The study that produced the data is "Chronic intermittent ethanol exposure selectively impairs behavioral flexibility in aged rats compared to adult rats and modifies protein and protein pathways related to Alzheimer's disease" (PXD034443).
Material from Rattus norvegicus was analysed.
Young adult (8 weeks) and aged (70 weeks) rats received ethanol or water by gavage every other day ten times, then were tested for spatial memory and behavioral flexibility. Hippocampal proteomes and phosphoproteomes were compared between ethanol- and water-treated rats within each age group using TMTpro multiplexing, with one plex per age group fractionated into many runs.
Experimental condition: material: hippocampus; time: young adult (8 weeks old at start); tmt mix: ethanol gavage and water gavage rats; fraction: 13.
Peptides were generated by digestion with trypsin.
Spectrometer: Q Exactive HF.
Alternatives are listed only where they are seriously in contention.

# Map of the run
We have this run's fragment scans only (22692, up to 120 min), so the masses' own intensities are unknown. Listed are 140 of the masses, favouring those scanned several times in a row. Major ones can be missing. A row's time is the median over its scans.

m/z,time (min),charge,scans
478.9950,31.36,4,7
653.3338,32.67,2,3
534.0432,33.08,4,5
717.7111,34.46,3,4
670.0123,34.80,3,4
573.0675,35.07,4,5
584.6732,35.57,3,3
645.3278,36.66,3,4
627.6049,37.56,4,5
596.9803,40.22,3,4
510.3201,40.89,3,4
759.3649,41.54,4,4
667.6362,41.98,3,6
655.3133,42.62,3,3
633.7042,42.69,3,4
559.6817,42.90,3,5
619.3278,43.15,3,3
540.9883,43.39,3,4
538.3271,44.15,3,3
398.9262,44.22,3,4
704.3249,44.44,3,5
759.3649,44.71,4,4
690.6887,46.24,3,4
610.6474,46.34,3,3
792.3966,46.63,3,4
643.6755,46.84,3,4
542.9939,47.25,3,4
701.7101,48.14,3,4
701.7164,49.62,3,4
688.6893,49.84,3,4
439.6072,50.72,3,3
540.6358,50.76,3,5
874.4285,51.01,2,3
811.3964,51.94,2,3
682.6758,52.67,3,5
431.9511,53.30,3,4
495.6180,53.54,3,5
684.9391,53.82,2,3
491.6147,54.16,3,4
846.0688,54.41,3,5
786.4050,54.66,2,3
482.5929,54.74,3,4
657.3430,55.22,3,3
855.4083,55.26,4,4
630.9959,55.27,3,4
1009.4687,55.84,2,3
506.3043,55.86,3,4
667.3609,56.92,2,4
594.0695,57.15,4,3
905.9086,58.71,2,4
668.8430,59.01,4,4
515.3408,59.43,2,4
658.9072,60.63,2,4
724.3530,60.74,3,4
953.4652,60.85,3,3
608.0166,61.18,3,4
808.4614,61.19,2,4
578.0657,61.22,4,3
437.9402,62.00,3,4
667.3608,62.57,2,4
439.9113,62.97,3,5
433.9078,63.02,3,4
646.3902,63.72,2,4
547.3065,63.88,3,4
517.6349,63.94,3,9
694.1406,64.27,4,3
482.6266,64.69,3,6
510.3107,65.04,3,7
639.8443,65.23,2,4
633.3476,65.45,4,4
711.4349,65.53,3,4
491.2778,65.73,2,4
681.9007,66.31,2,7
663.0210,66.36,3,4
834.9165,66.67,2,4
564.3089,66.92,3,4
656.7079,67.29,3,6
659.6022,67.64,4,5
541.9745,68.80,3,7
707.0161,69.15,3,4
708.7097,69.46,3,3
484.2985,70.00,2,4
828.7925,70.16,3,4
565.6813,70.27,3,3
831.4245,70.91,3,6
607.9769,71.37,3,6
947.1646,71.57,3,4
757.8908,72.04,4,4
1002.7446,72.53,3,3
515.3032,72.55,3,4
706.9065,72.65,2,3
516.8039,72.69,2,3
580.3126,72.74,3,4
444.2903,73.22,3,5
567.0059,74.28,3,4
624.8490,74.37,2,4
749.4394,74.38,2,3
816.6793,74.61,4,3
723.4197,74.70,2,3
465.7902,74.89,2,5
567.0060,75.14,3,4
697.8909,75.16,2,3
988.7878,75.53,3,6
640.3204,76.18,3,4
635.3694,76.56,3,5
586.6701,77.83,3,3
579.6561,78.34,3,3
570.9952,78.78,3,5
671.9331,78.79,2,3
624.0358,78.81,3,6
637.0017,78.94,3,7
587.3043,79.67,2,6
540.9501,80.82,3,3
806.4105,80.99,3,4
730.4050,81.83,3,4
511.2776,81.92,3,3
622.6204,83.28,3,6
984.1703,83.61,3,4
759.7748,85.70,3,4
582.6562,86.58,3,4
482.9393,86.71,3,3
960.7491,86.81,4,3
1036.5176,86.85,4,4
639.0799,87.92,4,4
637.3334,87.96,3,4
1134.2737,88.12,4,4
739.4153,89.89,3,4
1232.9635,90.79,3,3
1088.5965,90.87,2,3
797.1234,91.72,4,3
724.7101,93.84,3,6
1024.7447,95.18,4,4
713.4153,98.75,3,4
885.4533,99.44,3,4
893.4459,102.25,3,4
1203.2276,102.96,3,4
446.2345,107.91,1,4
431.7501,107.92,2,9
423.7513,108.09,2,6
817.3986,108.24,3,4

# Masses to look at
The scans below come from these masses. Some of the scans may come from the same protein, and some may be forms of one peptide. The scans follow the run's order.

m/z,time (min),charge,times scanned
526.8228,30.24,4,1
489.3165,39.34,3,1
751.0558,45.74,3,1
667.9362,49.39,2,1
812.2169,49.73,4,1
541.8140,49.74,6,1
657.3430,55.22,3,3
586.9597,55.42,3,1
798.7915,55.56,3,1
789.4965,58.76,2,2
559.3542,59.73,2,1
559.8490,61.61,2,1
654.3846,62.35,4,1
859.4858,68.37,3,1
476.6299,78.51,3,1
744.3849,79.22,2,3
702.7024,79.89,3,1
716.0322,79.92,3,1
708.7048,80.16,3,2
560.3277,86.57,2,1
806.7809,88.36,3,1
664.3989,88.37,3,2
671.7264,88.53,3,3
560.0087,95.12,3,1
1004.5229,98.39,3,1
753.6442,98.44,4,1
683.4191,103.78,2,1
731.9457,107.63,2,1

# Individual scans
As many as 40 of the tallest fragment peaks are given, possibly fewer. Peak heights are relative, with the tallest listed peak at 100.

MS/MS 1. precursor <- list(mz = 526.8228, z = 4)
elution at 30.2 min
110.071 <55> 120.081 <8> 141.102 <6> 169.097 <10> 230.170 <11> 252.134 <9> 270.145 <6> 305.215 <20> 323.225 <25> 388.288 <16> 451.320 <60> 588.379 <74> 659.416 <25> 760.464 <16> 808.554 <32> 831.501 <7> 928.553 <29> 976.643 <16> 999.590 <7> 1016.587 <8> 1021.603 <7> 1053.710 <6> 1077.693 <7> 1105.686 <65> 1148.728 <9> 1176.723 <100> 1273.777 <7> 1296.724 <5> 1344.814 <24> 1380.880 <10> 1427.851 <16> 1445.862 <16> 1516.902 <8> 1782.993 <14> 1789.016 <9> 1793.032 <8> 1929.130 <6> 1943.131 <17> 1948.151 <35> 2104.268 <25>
Fragment annotation: y1 (451.320), y2 (588.379), y3 (659.416), y4 (760.464), y5 (831.501), y6 (928.553), y7 (999.590), y10 (1296.724), b2 (808.554), b4 (976.643), b5 (1105.686), b6 (1176.723), b7 (1273.777), b8 (1344.814), b9 (1445.862), b10 (1516.902), b9-H2O (1427.851), a5 (1077.693), a6 (1148.728), parent (2104.268), int. PA-CO (141.102), int. PA (169.097), int. PAT-H2O (252.134), int. PAT (270.145), imm H (110.071), intact tag (305.215)
Best match: [TMTpro]-AK[TMTpro]PAEAPATAHK[TMTpro], probability 0.99
Source protein: a variant or close relative of Dihydrolipoyllysine-residue succinyltransferase component of 2-oxoglutarate dehydrogenase complex, mitochondrial (Dlst, Q01205)

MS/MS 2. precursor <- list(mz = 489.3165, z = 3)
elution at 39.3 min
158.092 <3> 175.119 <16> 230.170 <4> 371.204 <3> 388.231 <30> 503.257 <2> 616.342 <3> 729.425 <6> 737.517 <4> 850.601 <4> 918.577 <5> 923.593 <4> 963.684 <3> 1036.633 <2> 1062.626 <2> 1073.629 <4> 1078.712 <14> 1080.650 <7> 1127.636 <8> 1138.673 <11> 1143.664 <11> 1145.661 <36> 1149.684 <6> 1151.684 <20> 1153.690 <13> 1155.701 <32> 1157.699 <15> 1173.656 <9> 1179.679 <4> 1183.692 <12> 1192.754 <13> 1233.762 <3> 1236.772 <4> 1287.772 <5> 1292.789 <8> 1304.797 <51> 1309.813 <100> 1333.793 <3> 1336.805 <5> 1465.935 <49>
Fragment annotation: y1 (175.119), y3 (388.231), y4 (503.257), y5 (616.342), y6 (729.425), b1 (737.517), b2 (850.601), b3 (963.684), b4 (1078.712), b5 (1192.754), y1-NH3 (158.092), y3-NH3 (371.204), parent (1465.935)
Best match: [TMTpro]-K[TMTpro]IIDNVR, probability 0.99
Source protein: Cytoplasmic dynein 1 heavy chain 1 (Dync1h1, P38650)

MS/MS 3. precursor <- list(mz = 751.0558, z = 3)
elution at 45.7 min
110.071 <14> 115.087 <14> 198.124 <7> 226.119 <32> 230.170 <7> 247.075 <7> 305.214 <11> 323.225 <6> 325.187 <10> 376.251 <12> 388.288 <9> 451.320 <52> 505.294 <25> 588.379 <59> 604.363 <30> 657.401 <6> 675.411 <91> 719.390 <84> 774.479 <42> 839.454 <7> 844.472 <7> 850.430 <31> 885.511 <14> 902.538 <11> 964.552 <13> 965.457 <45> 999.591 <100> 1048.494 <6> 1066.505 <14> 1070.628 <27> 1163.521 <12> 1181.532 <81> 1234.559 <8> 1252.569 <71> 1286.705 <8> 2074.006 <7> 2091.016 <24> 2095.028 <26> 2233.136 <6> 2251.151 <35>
Fragment annotation: y1 (451.320), y2 (588.379), y3 (675.411), y4 (774.479), y5 (902.538), y6 (999.591), y7 (1070.628), y9 (1286.705), b1 (376.251), b2 (505.294), b3 (604.363), b4 (719.390), b5 (850.430), b6 (965.457), b7 (1066.505), b8 (1181.532), b9 (1252.569), y3-H2O (657.401), y5-NH3 (885.511), b7-H2O (1048.494), b8-H2O (1163.521), b9-H2O (1234.559), parent (2251.151), int. PQ-CO (198.124), int. PQ (226.119), int. DM (247.075), int. PQV (325.187), imm H (110.071), intact tag (305.214)
Best match: [TMTpro]-AEVDMDTDAPQVSHK[TMTpro], probability 0.99
Source protein: Cytoplasmic dynein 1 heavy chain 1 (Dync1h1, P38650)

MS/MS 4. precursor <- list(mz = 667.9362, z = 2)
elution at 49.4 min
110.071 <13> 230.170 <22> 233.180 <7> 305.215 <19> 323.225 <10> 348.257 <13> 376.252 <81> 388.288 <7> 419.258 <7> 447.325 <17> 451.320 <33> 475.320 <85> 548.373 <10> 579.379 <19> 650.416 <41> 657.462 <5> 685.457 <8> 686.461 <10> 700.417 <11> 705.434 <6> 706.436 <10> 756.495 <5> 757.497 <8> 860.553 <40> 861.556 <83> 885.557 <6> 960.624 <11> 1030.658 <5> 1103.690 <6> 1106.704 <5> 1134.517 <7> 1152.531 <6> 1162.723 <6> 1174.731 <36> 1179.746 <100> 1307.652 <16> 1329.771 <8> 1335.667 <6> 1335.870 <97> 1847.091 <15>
Fragment annotation: -
Best match: unknown

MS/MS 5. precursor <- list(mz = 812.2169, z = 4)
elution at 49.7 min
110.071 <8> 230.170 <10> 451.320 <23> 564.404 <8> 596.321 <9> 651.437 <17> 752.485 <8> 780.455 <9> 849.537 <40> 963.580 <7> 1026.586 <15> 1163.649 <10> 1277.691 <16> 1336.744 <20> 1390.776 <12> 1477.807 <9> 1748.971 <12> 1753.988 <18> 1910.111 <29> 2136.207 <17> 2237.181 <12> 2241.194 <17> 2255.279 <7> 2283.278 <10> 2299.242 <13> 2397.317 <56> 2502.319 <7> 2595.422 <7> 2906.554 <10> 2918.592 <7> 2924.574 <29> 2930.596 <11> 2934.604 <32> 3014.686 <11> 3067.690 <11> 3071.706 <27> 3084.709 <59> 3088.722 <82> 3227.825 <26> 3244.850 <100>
Fragment annotation: y1 (451.320), y2 (564.404), y3 (651.437), y4 (752.485), y5 (849.537), y6 (963.580), y9 (1336.744), b3 (1026.586), b4 (1163.649), b5 (1277.691), b6 (1390.776), b7 (1477.807), b8 (1910.111), b10 (2136.207), b11 (2283.278), b12 (2397.317), b14 (2595.422), a11 (2255.279), imm H (110.071)
Best match: [TMTpro]-K[TMTpro]C[Carbamidomethyl]EHNLSK[TMTpro]PEFNPTSIK[TMTpro], probability 0.99
Source protein: Dynactin subunit 4 (Dctn4, Q9QUR2)

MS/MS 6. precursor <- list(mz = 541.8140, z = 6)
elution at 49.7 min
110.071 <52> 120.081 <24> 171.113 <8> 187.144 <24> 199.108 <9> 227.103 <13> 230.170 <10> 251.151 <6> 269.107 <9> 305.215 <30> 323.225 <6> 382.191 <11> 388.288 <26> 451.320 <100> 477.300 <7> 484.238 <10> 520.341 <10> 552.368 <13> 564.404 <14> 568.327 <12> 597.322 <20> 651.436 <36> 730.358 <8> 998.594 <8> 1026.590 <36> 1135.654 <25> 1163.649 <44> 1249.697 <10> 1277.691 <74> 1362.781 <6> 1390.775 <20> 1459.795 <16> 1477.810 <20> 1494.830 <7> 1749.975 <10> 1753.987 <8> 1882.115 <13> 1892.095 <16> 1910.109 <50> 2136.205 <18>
Same neutral mass as scan 5, at another charge and at about the same time. Recurring here: scan 5's b5, b6, b7, b8, b10, y1, y2 and y3.
Fragment annotation: y1 (451.320), y2 (564.404), y3 (651.436), b3 (1026.590), b4 (1163.649), b5 (1277.691), b6 (1390.775), b7 (1477.810), b8 (1910.109), b10 (2136.205), b7-H2O (1459.795), b8-H2O (1892.095), a3 (998.594), a4 (1135.654), a5 (1249.697), a6 (1362.781), a8 (1882.115), int. PT-CO (171.113), int. PT (199.108), int. PE (227.103), int. SK[TMTpro] (520.341), imm H (110.071), imm F (120.081), intact tag (305.215)
Best match: [TMTpro]-K[TMTpro]C[Carbamidomethyl]EHNLSK[TMTpro]PEFNPTSIK[TMTpro], probability 0.99
Source protein: Dynactin subunit 4 (Dctn4, Q9QUR2)

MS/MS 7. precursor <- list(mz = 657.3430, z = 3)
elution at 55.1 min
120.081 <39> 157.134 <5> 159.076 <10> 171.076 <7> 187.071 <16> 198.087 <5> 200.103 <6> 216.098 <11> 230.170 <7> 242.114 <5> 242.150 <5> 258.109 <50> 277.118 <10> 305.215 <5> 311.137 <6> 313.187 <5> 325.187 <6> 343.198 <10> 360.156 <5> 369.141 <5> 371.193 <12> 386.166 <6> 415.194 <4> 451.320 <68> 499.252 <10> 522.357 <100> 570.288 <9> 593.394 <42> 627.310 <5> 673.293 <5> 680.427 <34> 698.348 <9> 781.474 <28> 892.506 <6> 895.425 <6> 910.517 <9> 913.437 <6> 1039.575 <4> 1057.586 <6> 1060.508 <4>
Fragment annotation: y1 (451.320), y2 (522.357), y3 (593.394), y4 (680.427), y5 (781.474), y6 (910.517), y7 (1057.586), b2 (187.071), b3 (258.109), b4 (371.193), b5 (499.252), b6 (570.288), b7 (627.310), b8 (698.348), b10 (913.437), b11 (1060.508), y6-H2O (892.506), y7-H2O (1039.575), b10-H2O (895.425), a2 (159.076), a4 (343.198), int. SQ-H2O (198.087), int. QA (200.103), int. SQ (216.098), int. LQ (242.150), int. FE (277.118), int. ALQ (313.187), imm F (120.081), intact tag (305.215)
Best match: ADALQAGASQFETSAAK[TMTpro], probability 0.99
Source protein: Vesicle-associated membrane protein 3 (Vamp3, P63025) (or a close relative)

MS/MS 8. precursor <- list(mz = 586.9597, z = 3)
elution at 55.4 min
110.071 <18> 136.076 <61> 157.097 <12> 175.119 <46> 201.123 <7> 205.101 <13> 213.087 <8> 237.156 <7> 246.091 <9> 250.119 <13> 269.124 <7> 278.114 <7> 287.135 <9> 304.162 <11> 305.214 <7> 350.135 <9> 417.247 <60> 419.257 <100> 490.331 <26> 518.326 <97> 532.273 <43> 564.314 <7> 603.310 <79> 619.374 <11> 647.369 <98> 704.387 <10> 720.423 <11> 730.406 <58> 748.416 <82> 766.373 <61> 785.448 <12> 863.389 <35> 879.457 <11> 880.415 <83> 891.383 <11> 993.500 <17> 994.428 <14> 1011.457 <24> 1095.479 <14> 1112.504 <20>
Fragment annotation: y1 (175.119), y2 (304.162), y3 (417.247), y4 (532.273), y5 (603.310), y6 (766.373), y7 (880.415), y8 (1011.457), y9 (1112.504), b1 (419.257), b2 (518.326), b3 (647.369), b4 (748.416), b5 (879.457), b6 (993.500), y2-NH3 (287.135), y7-NH3 (863.389), y8-NH3 (994.428), y9-NH3 (1095.479), b4-H2O (730.406), a2 (490.331), a3 (619.374), a4 (720.423), int. MN (246.091), int. NY-CO (250.119), int. NY (278.114), int. YAD (350.135), imm Y (136.076), intact tag (305.214)
Best match: [TMTpro]-NVETMNYADIER, probability 0.99
Source protein: Dihydrolipoyllysine-residue succinyltransferase component of 2-oxoglutarate dehydrogenase complex, mitochondrial (Dlst, Q01205)

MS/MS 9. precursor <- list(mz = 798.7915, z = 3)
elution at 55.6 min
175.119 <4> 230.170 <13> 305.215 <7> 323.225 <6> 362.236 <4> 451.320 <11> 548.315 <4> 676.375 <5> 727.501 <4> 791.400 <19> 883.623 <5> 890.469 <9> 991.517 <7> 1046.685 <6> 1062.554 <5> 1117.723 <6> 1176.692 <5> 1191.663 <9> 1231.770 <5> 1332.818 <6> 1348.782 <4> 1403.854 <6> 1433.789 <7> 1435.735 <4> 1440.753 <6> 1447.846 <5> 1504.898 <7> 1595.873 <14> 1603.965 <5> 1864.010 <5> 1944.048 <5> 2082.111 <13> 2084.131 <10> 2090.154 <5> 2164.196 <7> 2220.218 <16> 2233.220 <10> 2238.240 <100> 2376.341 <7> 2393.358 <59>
Fragment annotation: y1 (451.320), y2 (883.623), y3 (1046.685), y4 (1117.723), y5 (1231.770), y6 (1332.818), y7 (1403.854), y8 (1504.898), y9 (1603.965), b1 (362.236), b2 (548.315), b3 (676.375), b4 (791.400), b5 (890.469), b6 (991.517), b7 (1062.554), b12 (1944.048), intact tag (305.215)
Best match: [TMTpro]-GWQDVTATNAYK[TMTpro]K[TMTpro], probability 0.99
Source protein: Tumor protein D52 (Tpd52, A0ABK0LBP7)

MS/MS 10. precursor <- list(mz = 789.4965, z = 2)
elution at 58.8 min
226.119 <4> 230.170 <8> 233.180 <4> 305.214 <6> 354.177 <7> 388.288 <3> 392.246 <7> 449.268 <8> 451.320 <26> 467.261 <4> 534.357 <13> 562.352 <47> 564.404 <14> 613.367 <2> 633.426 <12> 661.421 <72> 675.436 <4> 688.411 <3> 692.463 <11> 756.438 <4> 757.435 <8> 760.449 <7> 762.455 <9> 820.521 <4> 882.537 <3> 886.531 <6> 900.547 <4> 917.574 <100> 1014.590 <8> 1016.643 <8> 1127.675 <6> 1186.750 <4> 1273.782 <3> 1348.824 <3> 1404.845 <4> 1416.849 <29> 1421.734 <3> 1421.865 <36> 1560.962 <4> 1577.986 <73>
Fragment annotation: y1 (451.320), y2 (564.404), y3 (692.463), y4 (820.521), y5 (917.574), y6 (1016.643), y8 (1186.750), b1 (392.246), b2 (449.268), b3 (562.352), b4 (661.421), b6 (886.531), b7 (1014.590), b8 (1127.675), y3-NH3 (675.436), y5-NH3 (900.547), a3 (534.357), a4 (633.426), parent (1577.986), int. PQ (226.119), int. PQQ (354.177), int. PQQI (467.261), intact tag (305.214)
Best match: [TMTpro]-SGLVPQQIK[TMTpro], probability 0.99
Source protein: a variant or close relative of Vigilin (Hdlbp, Q9Z1A6)

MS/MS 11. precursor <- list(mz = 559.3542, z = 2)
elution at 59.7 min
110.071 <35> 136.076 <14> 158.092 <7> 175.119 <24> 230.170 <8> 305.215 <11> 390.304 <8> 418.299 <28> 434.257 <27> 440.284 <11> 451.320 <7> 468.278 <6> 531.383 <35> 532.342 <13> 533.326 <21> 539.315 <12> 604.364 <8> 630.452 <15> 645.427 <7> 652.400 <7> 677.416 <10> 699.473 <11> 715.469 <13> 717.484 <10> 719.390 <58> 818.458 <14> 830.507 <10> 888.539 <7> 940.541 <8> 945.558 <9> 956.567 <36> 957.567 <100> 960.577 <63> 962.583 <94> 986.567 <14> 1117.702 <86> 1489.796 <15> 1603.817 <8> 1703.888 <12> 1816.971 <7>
Fragment annotation: y1 (175.119), b1 (418.299), b2 (532.342), b3 (645.427), b5 (830.507), y1-NH3 (158.092), a1 (390.304), parent (1117.702), intact tag (305.215)
Best match: [TMTpro]-LNLQGLR, probability 0.90
Source protein: Protein FAM234B (Fam234b, D3ZWJ9)

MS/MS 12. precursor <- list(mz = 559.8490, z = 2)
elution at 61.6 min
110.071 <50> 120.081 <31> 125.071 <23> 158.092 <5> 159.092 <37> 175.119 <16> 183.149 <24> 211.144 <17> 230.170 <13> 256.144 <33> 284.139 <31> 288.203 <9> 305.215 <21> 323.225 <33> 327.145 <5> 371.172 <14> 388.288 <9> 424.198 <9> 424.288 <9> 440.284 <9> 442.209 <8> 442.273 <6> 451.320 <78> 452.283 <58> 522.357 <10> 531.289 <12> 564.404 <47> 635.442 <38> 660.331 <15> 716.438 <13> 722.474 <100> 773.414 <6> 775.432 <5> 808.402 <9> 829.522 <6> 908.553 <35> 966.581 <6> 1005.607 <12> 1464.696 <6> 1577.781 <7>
Fragment annotation: y1 (451.320), y2 (564.404), y3 (635.442), y4 (722.474), y5 (908.553), y6 (1005.607), b2 (211.144), a2 (183.149), int. PW-CO (256.144), int. PW (284.139), int. PWS (371.172), int. PWSA (442.209), imm W (159.092), intact tag (305.215)
Best match: IPWSALK[TMTpro], probability 0.99
Source protein: Cytoplasmic dynein 1 heavy chain 1 (Dync1h1, P38650)

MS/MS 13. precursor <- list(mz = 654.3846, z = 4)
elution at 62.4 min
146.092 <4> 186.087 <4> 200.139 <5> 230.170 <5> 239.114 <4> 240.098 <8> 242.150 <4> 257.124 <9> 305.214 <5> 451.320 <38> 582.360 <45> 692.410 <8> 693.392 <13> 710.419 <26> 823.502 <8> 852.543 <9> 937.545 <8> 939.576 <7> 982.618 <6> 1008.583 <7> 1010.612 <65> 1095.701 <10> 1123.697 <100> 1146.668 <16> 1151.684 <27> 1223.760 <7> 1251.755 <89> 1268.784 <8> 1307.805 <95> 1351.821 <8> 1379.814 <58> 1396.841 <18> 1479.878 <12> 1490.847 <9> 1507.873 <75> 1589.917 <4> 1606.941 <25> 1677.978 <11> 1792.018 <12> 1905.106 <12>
Fragment annotation: y1 (451.320), y2 (582.360), y3 (710.419), y4 (823.502), y5 (937.545), y6 (1008.583), b2 (852.543), b3 (939.576), b4 (1010.612), b5 (1123.697), b6 (1251.755), b7 (1379.814), b8 (1507.873), b9 (1606.941), b10 (1677.978), b11 (1792.018), b12 (1905.106), y3-H2O (692.410), y3-NH3 (693.392), b8-NH3 (1490.847), b9-NH3 (1589.917), a4 (982.618), a5 (1095.701), a6 (1223.760), a7 (1351.821), a8 (1479.878), int. AN (186.087), int. IQ (242.150), int. QQ (257.124), intact tag (305.214)
Best match: [TMTpro]-K[TMTpro]DSAIQQQVANLQMK[TMTpro], probability 0.99
Source protein: Cytoplasmic dynein 1 heavy chain 1 (Dync1h1, P38650)

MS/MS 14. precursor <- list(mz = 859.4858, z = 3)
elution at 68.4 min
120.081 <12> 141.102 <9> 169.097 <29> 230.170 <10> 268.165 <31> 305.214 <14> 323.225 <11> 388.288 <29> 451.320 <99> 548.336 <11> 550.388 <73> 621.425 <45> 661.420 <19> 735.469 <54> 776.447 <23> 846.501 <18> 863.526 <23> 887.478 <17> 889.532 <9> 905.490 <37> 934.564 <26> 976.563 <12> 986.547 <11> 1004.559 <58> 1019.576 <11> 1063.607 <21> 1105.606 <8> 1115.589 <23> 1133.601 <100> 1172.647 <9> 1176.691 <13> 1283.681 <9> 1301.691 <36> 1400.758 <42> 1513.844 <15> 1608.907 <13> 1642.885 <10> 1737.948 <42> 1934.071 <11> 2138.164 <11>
Fragment annotation: y1 (451.320), y2 (550.388), y3 (621.425), y4 (735.469), y5 (863.526), y6 (934.564), y7 (1063.607), y8 (1176.691), b5 (905.490), b6 (1004.559), b7 (1133.601), b9 (1301.691), b10 (1400.758), b11 (1513.844), b12 (1642.885), y5-NH3 (846.501), b5-H2O (887.478), b6-H2O (986.547), b7-H2O (1115.589), b9-H2O (1283.681), a6 (976.563), a7 (1105.606), int. PA-CO (141.102), int. PA (169.097), int. PAV (268.165), int. DK[TMTpro] (548.336), int. LDK[TMTpro] (661.420), int. DLDK[TMTpro] (776.447), intact tag (305.214)
Best match: EDLDK[TMTpro]VEPAVIEAQNAVK[TMTpro], probability 0.99
Source protein: Cytoplasmic dynein 1 heavy chain 1 (Dync1h1, P38650)

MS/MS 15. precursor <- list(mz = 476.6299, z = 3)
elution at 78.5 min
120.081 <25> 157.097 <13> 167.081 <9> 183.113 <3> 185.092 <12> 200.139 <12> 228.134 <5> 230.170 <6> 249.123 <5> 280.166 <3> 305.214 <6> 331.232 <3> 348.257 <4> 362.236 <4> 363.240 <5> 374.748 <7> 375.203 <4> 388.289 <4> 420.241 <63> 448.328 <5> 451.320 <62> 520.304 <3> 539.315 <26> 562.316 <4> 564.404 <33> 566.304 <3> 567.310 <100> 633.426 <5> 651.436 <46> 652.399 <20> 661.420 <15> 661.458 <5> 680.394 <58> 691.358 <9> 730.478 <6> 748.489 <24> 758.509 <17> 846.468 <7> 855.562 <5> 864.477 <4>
Fragment annotation: y1 (451.320), y2 (564.404), y3 (651.436), y4 (748.489), y4^2+ (374.748), b1 (420.241), b2 (567.310), b3 (680.394), b5 (864.477), y3-H2O (633.426), y4-H2O (730.478), b5-H2O (846.468), a2 (539.315), a3 (652.399), int. PS-CO (157.097), int. PS-H2O (167.081), int. PS (185.092), imm F (120.081), intact tag (305.214)
Best match: [TMTpro]-DFLPSLK[TMTpro], probability 0.99
Source protein: Solute carrier organic anion transporter family member 1C1 (Slco1c1, Q9EPZ7)

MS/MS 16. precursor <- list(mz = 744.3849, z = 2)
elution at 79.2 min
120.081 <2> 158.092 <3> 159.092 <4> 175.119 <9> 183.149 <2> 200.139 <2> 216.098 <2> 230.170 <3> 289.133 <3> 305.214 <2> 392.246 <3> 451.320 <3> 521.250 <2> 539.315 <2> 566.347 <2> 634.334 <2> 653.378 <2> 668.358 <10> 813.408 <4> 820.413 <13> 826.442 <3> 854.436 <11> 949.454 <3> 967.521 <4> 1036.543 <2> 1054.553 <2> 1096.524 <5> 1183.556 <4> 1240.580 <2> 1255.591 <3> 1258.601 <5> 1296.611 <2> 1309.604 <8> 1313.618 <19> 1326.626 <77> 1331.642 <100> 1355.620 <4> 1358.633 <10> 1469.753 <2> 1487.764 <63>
Fragment annotation: y1 (175.119), y4 (521.250), y5 (634.334), y6 (820.413), y7 (949.454), y8 (1096.524), b1 (392.246), b2 (539.315), b3 (668.358), b4 (854.436), b5 (967.521), b6 (1054.553), y1-NH3 (158.092), y2-NH3 (289.133), b6-H2O (1036.543), a4 (826.442), parent (1487.764), imm F (120.081), imm W (159.092), intact tag (305.214)
Best match: [TMTpro]-SFEWLSQMR, probability 0.99
Source protein: Cytoplasmic dynein 1 heavy chain 1 (Dync1h1, P38650)

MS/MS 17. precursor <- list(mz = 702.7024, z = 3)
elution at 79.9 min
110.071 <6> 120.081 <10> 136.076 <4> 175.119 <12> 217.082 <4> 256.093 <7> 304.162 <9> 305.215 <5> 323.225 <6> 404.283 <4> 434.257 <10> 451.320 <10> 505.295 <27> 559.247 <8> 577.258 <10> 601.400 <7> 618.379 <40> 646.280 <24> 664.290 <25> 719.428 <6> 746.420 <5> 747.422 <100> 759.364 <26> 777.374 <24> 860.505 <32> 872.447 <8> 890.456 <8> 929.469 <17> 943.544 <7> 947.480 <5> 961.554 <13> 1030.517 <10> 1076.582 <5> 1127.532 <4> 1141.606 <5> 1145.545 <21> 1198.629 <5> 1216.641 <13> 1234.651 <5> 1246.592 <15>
Fragment annotation: y1 (175.119), y2 (304.162), y5 (577.258), y6 (664.290), y7 (777.374), y8 (890.456), y9 (947.480), y10 (1030.517), y11 (1145.545), y12 (1246.592), b1 (434.257), b2 (505.295), b3 (618.379), b4 (747.422), b5 (860.505), b6 (961.554), b7 (1076.582), b9 (1216.641), y5-H2O (559.247), y6-H2O (646.280), y7-H2O (759.364), y8-H2O (872.447), y9-H2O (929.469), y11-H2O (1127.532), b6-H2O (943.544), b8-H2O (1141.606), b9-H2O (1198.629), a4 (719.428), int. TD (217.082), int. DT[Dehydrated]G (256.093), intact tag (305.215)
Best match: [TMTpro]-EALELTDT[Dehydrated]GLLSGSEER, probability 0.85; else something unlisted, probability 0.15
Source protein: Cytoplasmic dynein 1 heavy chain 1 (Dync1h1, P38650)

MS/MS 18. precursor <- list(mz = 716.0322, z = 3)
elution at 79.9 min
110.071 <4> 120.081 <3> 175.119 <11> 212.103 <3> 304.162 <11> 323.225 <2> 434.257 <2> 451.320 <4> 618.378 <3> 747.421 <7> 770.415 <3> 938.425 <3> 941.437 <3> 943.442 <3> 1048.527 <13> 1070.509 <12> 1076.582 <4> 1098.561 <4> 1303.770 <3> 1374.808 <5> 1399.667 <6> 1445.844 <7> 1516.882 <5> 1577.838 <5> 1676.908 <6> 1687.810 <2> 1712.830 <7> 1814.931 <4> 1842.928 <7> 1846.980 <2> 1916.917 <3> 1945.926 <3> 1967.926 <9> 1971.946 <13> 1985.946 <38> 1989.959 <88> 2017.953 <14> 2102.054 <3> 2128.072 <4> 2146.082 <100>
Fragment annotation: y1 (175.119), y2 (304.162), y10 (1048.527), y13 (1399.667), y16 (1712.830), b1 (434.257), b3 (618.378), b4 (747.421), b7 (1098.561), b15 (1842.928), a15 (1814.931), parent (2146.082)
Best match: [TMTpro]-EALELTDTGLLSGSEER + a sodium ion in place of a proton (+21.982 Da) (site open), probability 0.40; else something unlisted, probability 0.60
Source protein: Cytoplasmic dynein 1 heavy chain 1 (Dync1h1, P38650), if the peptide is right

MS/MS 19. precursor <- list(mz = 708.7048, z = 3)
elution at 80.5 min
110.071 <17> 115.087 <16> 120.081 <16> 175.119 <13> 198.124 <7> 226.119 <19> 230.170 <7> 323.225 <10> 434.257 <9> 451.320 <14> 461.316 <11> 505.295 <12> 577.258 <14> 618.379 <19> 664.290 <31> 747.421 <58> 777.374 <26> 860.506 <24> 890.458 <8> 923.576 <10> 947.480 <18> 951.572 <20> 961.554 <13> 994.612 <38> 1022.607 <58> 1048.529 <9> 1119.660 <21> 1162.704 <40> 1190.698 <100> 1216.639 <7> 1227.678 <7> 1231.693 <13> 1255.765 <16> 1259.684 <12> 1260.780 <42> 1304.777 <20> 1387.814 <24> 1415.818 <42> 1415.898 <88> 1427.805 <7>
Relative to scan 17, the neutral mass is about 18.01 Da heavier. Recurring here: scan 17's b5, b6, y1, y5, y6, y7, y8 and y9. Shifted by that mass: scan 17's y10 to 1048.529.
Fragment annotation: y1 (175.119), y5 (577.258), y6 (664.290), y7 (777.374), y8 (890.458), y9 (947.480), y10 (1048.529), b1 (434.257), b2 (505.295), b3 (618.379), b4 (747.421), b5 (860.506), b6 (961.554), b9-H2O (1216.639)
Best match: [TMTpro]-EALELTDTGLLSGSEER, probability 0.99
Source protein: Cytoplasmic dynein 1 heavy chain 1 (Dync1h1, P38650)

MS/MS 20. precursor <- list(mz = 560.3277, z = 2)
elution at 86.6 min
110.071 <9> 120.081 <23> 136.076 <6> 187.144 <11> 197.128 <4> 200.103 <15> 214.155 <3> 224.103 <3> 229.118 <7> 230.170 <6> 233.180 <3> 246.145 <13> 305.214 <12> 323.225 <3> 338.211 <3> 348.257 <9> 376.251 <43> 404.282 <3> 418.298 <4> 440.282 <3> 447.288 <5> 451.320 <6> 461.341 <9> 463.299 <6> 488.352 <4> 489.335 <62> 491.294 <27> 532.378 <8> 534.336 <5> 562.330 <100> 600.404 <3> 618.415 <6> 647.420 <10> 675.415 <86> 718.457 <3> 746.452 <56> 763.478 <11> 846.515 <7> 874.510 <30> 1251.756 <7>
Fragment annotation: y2 (246.145), b1 (491.294), b2 (562.330), b3 (675.415), b4 (746.452), b5 (874.510), y2-NH3 (229.118), a1 (463.299), a2 (534.336), a3 (647.420), a4 (718.457), a5 (846.515), int. AQ (200.103), intact tag (305.214)
Best match: [TMTpro]-WAIAQLN, probability 0.95
Source protein: Cytoplasmic dynein 1 heavy chain 1 (Dync1h1, P38650)

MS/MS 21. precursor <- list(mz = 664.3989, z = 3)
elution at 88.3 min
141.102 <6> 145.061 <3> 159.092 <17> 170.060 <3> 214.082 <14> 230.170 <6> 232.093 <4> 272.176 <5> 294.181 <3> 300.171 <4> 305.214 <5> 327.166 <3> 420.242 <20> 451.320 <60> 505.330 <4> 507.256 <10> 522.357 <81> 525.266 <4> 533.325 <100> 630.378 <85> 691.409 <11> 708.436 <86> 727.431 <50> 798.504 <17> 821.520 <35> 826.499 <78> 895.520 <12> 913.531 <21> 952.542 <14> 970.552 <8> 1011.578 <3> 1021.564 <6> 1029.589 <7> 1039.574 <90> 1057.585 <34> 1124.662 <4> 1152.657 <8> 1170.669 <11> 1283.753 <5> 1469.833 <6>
Fragment annotation: y1 (451.320), y2 (522.357), y3 (708.436), y4 (821.520), b1 (420.242), b2 (533.325), b3 (630.378), b4 (727.431), b5 (826.499), b6 (913.531), b7 (970.552), b8 (1057.585), b9 (1170.669), b10 (1283.753), b11 (1469.833), y3-NH3 (691.409), b6-H2O (895.520), b7-H2O (952.542), b8-H2O (1039.574), b9-H2O (1152.657), a2 (505.330), a5 (798.504), a8 (1029.589), int. SG (145.061), int. SGS-H2O (214.082), int. SGS (232.093), int. IW-CO (272.176), int. PPV (294.181), int. IW (300.171), int. PPVSGS (525.266), imm W (159.092), intact tag (305.214)
Best match: [TMTpro]-DLPPVSGSIIWAK[TMTpro], probability 0.99
Source protein: Cytoplasmic dynein 1 heavy chain 1 (Dync1h1, P38650)

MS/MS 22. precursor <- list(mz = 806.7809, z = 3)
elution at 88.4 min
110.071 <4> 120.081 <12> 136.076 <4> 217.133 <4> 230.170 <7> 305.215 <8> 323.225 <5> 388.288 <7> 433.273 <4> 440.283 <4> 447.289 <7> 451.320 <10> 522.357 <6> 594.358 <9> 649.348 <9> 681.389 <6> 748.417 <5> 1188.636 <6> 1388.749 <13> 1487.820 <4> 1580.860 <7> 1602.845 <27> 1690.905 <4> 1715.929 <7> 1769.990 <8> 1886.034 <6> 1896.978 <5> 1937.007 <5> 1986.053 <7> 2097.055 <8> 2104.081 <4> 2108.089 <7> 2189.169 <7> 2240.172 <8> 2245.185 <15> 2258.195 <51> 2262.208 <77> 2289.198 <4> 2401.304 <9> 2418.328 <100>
Fragment annotation: -
Best match: unassigned

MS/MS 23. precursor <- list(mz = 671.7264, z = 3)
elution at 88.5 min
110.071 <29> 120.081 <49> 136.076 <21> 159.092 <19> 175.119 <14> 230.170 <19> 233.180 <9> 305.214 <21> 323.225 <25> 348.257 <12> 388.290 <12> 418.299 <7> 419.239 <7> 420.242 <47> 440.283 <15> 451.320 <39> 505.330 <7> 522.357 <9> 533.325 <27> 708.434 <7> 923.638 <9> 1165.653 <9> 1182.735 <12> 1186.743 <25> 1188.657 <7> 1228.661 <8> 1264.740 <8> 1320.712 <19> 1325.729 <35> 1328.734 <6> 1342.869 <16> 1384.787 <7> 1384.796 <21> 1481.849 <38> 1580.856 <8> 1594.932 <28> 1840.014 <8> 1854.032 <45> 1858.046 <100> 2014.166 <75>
Fragment annotation: -
Best match: unidentified

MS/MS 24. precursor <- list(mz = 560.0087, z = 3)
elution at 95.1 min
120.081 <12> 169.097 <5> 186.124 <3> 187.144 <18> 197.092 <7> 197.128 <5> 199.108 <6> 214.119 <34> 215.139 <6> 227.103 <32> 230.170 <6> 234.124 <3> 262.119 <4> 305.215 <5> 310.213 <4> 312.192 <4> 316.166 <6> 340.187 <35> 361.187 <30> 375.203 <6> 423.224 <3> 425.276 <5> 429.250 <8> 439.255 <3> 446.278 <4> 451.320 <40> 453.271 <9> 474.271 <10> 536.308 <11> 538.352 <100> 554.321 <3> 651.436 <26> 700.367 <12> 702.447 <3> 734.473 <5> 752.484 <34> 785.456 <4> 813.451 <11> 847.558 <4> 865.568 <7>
Fragment annotation: y1 (451.320), y2 (538.352), y3 (651.436), y4 (752.484), y5 (865.568), b2 (214.119), b3 (361.187), b4 (474.271), b6 (700.367), b7 (813.451), y4-H2O (734.473), y5-H2O (847.558), b2-NH3 (197.092), a2 (186.124), a4 (446.278), a7 (785.456), int. IT-CO (187.144), int. IT-H2O (197.128), int. PE-CO (199.108), int. IT (215.139), int. PE (227.103), int. NF-CO (234.124), int. NF (262.119), int. LPE (340.187), int. NFL (375.203), int. LPEI (453.271), int. PEIIT (554.321), imm F (120.081), intact tag (305.215)
Best match: VNFLPEIITLSK[TMTpro], probability 0.99
Source protein: Cytoplasmic dynein 1 heavy chain 1 (Dync1h1, P38650)

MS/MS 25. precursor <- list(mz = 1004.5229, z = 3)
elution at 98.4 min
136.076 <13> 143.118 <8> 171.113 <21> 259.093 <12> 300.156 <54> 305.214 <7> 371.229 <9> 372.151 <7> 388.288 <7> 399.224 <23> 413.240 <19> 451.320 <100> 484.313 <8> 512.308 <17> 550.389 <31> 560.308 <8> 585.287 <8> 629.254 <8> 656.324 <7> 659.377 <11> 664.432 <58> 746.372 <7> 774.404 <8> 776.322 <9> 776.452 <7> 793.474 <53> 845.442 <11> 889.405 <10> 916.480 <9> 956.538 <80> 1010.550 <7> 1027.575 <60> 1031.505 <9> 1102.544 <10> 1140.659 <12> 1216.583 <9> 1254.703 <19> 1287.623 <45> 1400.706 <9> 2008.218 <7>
Fragment annotation: y1 (451.320), y2 (550.389), y3 (664.432), y4 (793.474), y5 (956.538), y6 (1027.575), y7 (1140.659), y8 (1254.703), b2 (171.113), b3 (300.156), b4 (399.224), b5 (512.308), b6 (659.377), b7 (774.404), b8 (845.442), b9 (916.480), b10 (1031.505), b11 (1102.544), b12 (1216.583), b13 (1287.623), b14 (1400.706), y4-NH3 (776.452), y6-NH3 (1010.550), a2 (143.118), a4 (371.229), a5 (484.313), int. EE (259.093), int. ADAN (372.151), int. AEVL (413.240), imm Y (136.076), intact tag (305.214)
Best match: VAEVLFDAADANAIEEVNLAYENVK[TMTpro], probability 0.99
Source protein: Cytoplasmic dynein 1 heavy chain 1 (Dync1h1, P38650)

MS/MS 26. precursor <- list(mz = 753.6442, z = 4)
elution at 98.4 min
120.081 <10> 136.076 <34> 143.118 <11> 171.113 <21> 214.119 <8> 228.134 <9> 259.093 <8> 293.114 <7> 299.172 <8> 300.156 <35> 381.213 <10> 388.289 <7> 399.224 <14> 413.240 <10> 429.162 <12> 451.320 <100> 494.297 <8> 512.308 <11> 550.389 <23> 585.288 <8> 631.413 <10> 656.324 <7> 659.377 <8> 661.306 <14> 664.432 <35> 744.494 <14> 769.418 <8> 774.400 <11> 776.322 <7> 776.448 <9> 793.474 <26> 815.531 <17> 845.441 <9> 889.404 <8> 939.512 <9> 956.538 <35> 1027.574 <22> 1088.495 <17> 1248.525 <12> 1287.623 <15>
Same neutral mass as scan 25, in a different charge state and at about the same time. Recurring here: scan 25's b8, b13, y1, y2, y3, y4, y5 and y6.
Fragment annotation: y1 (451.320), y2 (550.389), y3 (664.432), y4 (793.474), y5 (956.538), y6 (1027.574), b2 (171.113), b3 (300.156), b4 (399.224), b5 (512.308), b6 (659.377), b7 (774.400), b8 (845.441), b13 (1287.623), y4-NH3 (776.448), y5-NH3 (939.512), b4-H2O (381.213), b5-H2O (494.297), a2 (143.118), int. VN (214.119), int. NL (228.134), int. EE (259.093), int. YE (293.114), int. NAI (299.172), int. AEVL (413.240), imm F (120.081), imm Y (136.076)
Best match: VAEVLFDAADANAIEEVNLAYENVK[TMTpro], probability 0.99
Source protein: Cytoplasmic dynein 1 heavy chain 1 (Dync1h1, P38650)

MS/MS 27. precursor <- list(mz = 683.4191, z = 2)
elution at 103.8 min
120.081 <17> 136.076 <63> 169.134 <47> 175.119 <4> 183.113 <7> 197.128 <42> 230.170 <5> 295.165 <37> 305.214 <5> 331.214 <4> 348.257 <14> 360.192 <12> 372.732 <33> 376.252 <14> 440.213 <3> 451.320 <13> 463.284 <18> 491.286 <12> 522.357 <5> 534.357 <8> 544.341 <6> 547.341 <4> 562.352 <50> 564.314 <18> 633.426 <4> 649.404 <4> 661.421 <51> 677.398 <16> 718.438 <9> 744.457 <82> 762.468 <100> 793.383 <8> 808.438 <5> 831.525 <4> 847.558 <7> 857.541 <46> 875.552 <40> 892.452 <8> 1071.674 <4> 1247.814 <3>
Fragment annotation: y2 (295.165), y4 (491.286), b1 (376.252), b2 (463.284), b3 (562.352), b4 (661.421), b5 (762.468), b6 (875.552), b8 (1071.674), b3-H2O (544.341), b5-H2O (744.457), b6-H2O (857.541), a1 (348.257), a3 (534.357), a4 (633.426), a6 (847.558), int. PV-CO (169.134), int. PV (197.128), int. PVY (360.192), imm Y (136.076), intact tag (305.214)
Best match: [TMTpro]-ASVVTLPVYL, probability 0.99
Source protein: Cytoplasmic dynein 1 heavy chain 1 (Dync1h1, P38650)

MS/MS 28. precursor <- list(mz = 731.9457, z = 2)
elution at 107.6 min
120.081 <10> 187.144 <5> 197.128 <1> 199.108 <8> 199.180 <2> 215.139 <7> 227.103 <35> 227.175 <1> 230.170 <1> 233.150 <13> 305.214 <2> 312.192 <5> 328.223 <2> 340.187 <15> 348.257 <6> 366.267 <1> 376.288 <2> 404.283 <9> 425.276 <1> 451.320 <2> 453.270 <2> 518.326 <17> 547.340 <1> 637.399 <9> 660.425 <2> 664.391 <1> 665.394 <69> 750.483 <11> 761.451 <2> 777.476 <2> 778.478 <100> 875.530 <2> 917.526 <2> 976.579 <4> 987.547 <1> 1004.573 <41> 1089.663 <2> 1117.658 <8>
Fragment annotation: y2 (233.150), b1 (404.283), b2 (518.326), b3 (665.394), b4 (778.478), b5 (875.530), b6 (1004.573), b7 (1117.658), y2-H2O (215.139), y3-H2O (328.223), b4-NH3 (761.451), b6-NH3 (987.547), a1 (376.288), a3 (637.399), a4 (750.483), a6 (976.579), a7 (1089.663), int. PE-CO (199.108), int. II-CO (199.180), int. PE (227.103), int. II (227.175), int. LPE (340.187), int. LPEI (453.270), imm F (120.081), intact tag (305.214)
Best match: [TMTpro]-VNFLPEIITL, probability 0.99
Source protein: Cytoplasmic dynein 1 heavy chain 1 (Dync1h1, P38650)

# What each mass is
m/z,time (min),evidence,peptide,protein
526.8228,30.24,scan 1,[TMTpro]-AK[TMTpro]PAEAPATAHK[TMTpro],a variant or close relative of Dlst
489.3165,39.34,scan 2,[TMTpro]-K[TMTpro]IIDNVR,Dync1h1
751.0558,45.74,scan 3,[TMTpro]-AEVDMDTDAPQVSHK[TMTpro],Dync1h1
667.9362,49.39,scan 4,unknown,-
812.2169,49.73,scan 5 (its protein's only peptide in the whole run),[TMTpro]-K[TMTpro]C[Carbamidomethyl]EHNLSK[TMTpro]PEFNPTSIK[TMTpro],Dctn4 (rests on one peptide)
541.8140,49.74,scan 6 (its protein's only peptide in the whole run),[TMTpro]-K[TMTpro]C[Carbamidomethyl]EHNLSK[TMTpro]PEFNPTSIK[TMTpro],Dctn4 (rests on one peptide)
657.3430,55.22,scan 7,ADALQAGASQFETSAAK[TMTpro],Vamp3 (or a close relative)
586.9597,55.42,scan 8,[TMTpro]-NVETMNYADIER,Dlst
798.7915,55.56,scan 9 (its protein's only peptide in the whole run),[TMTpro]-GWQDVTATNAYK[TMTpro]K[TMTpro],Tpd52 (rests on one peptide)
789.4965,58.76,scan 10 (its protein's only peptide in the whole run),[TMTpro]-SGLVPQQIK[TMTpro],a variant or close relative of Hdlbp (rests on one peptide)
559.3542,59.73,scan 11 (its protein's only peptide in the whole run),[TMTpro]-LNLQGLR,Fam234b (rests on one peptide)
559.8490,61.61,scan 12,IPWSALK[TMTpro],Dync1h1
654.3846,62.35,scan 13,[TMTpro]-K[TMTpro]DSAIQQQVANLQMK[TMTpro],Dync1h1
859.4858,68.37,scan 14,EDLDK[TMTpro]VEPAVIEAQNAVK[TMTpro],Dync1h1
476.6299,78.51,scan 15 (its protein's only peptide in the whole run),[TMTpro]-DFLPSLK[TMTpro],Slco1c1 (rests on one peptide)
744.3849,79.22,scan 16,[TMTpro]-SFEWLSQMR,Dync1h1
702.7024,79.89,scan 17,[TMTpro]-EALELTDT[Dehydrated]GLLSGSEER,Dync1h1
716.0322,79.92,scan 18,[TMTpro]-EALELTDTGLLSGSEER with a sodium ion in place of a proton (+21.982 Da) (unlocalised) (only a guess),"Dync1h1, if the peptide is right"
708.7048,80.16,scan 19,[TMTpro]-EALELTDTGLLSGSEER,Dync1h1
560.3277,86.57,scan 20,[TMTpro]-WAIAQLN,Dync1h1
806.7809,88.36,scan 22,unknown,-
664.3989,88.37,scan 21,[TMTpro]-DLPPVSGSIIWAK[TMTpro],Dync1h1
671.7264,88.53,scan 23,unknown,-
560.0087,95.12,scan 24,VNFLPEIITLSK[TMTpro],Dync1h1
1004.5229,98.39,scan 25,VAEVLFDAADANAIEEVNLAYENVK[TMTpro],Dync1h1
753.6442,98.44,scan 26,VAEVLFDAADANAIEEVNLAYENVK[TMTpro],Dync1h1
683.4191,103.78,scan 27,[TMTpro]-ASVVTLPVYL,Dync1h1
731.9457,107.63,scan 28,[TMTpro]-VNFLPEIITL,Dync1h1

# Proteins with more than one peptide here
- Scans 1 and 8: 2 peptides of Dihydrolipoyllysine-residue succinyltransferase component of 2-oxoglutarate dehydrogenase complex, mitochondrial (Dlst, Q01205) or of its close relatives.
- Scans 2, 3, 12, 13, 14, 16, 17, 19, 20, 21, 24, 25, 26, 27 and 28: 13 peptides of Cytoplasmic dynein 1 heavy chain 1 (Dync1h1, P38650). These scans cover residues 505-529, 638-650, 735-746, 932-946, 1226-1240, 1300-1316, 1833-1841, 2284-2290, 3278-3295, 3393-3399, 4236-4242 and 4600-4609 of its 4644 residues. Scan 18 may belong here too.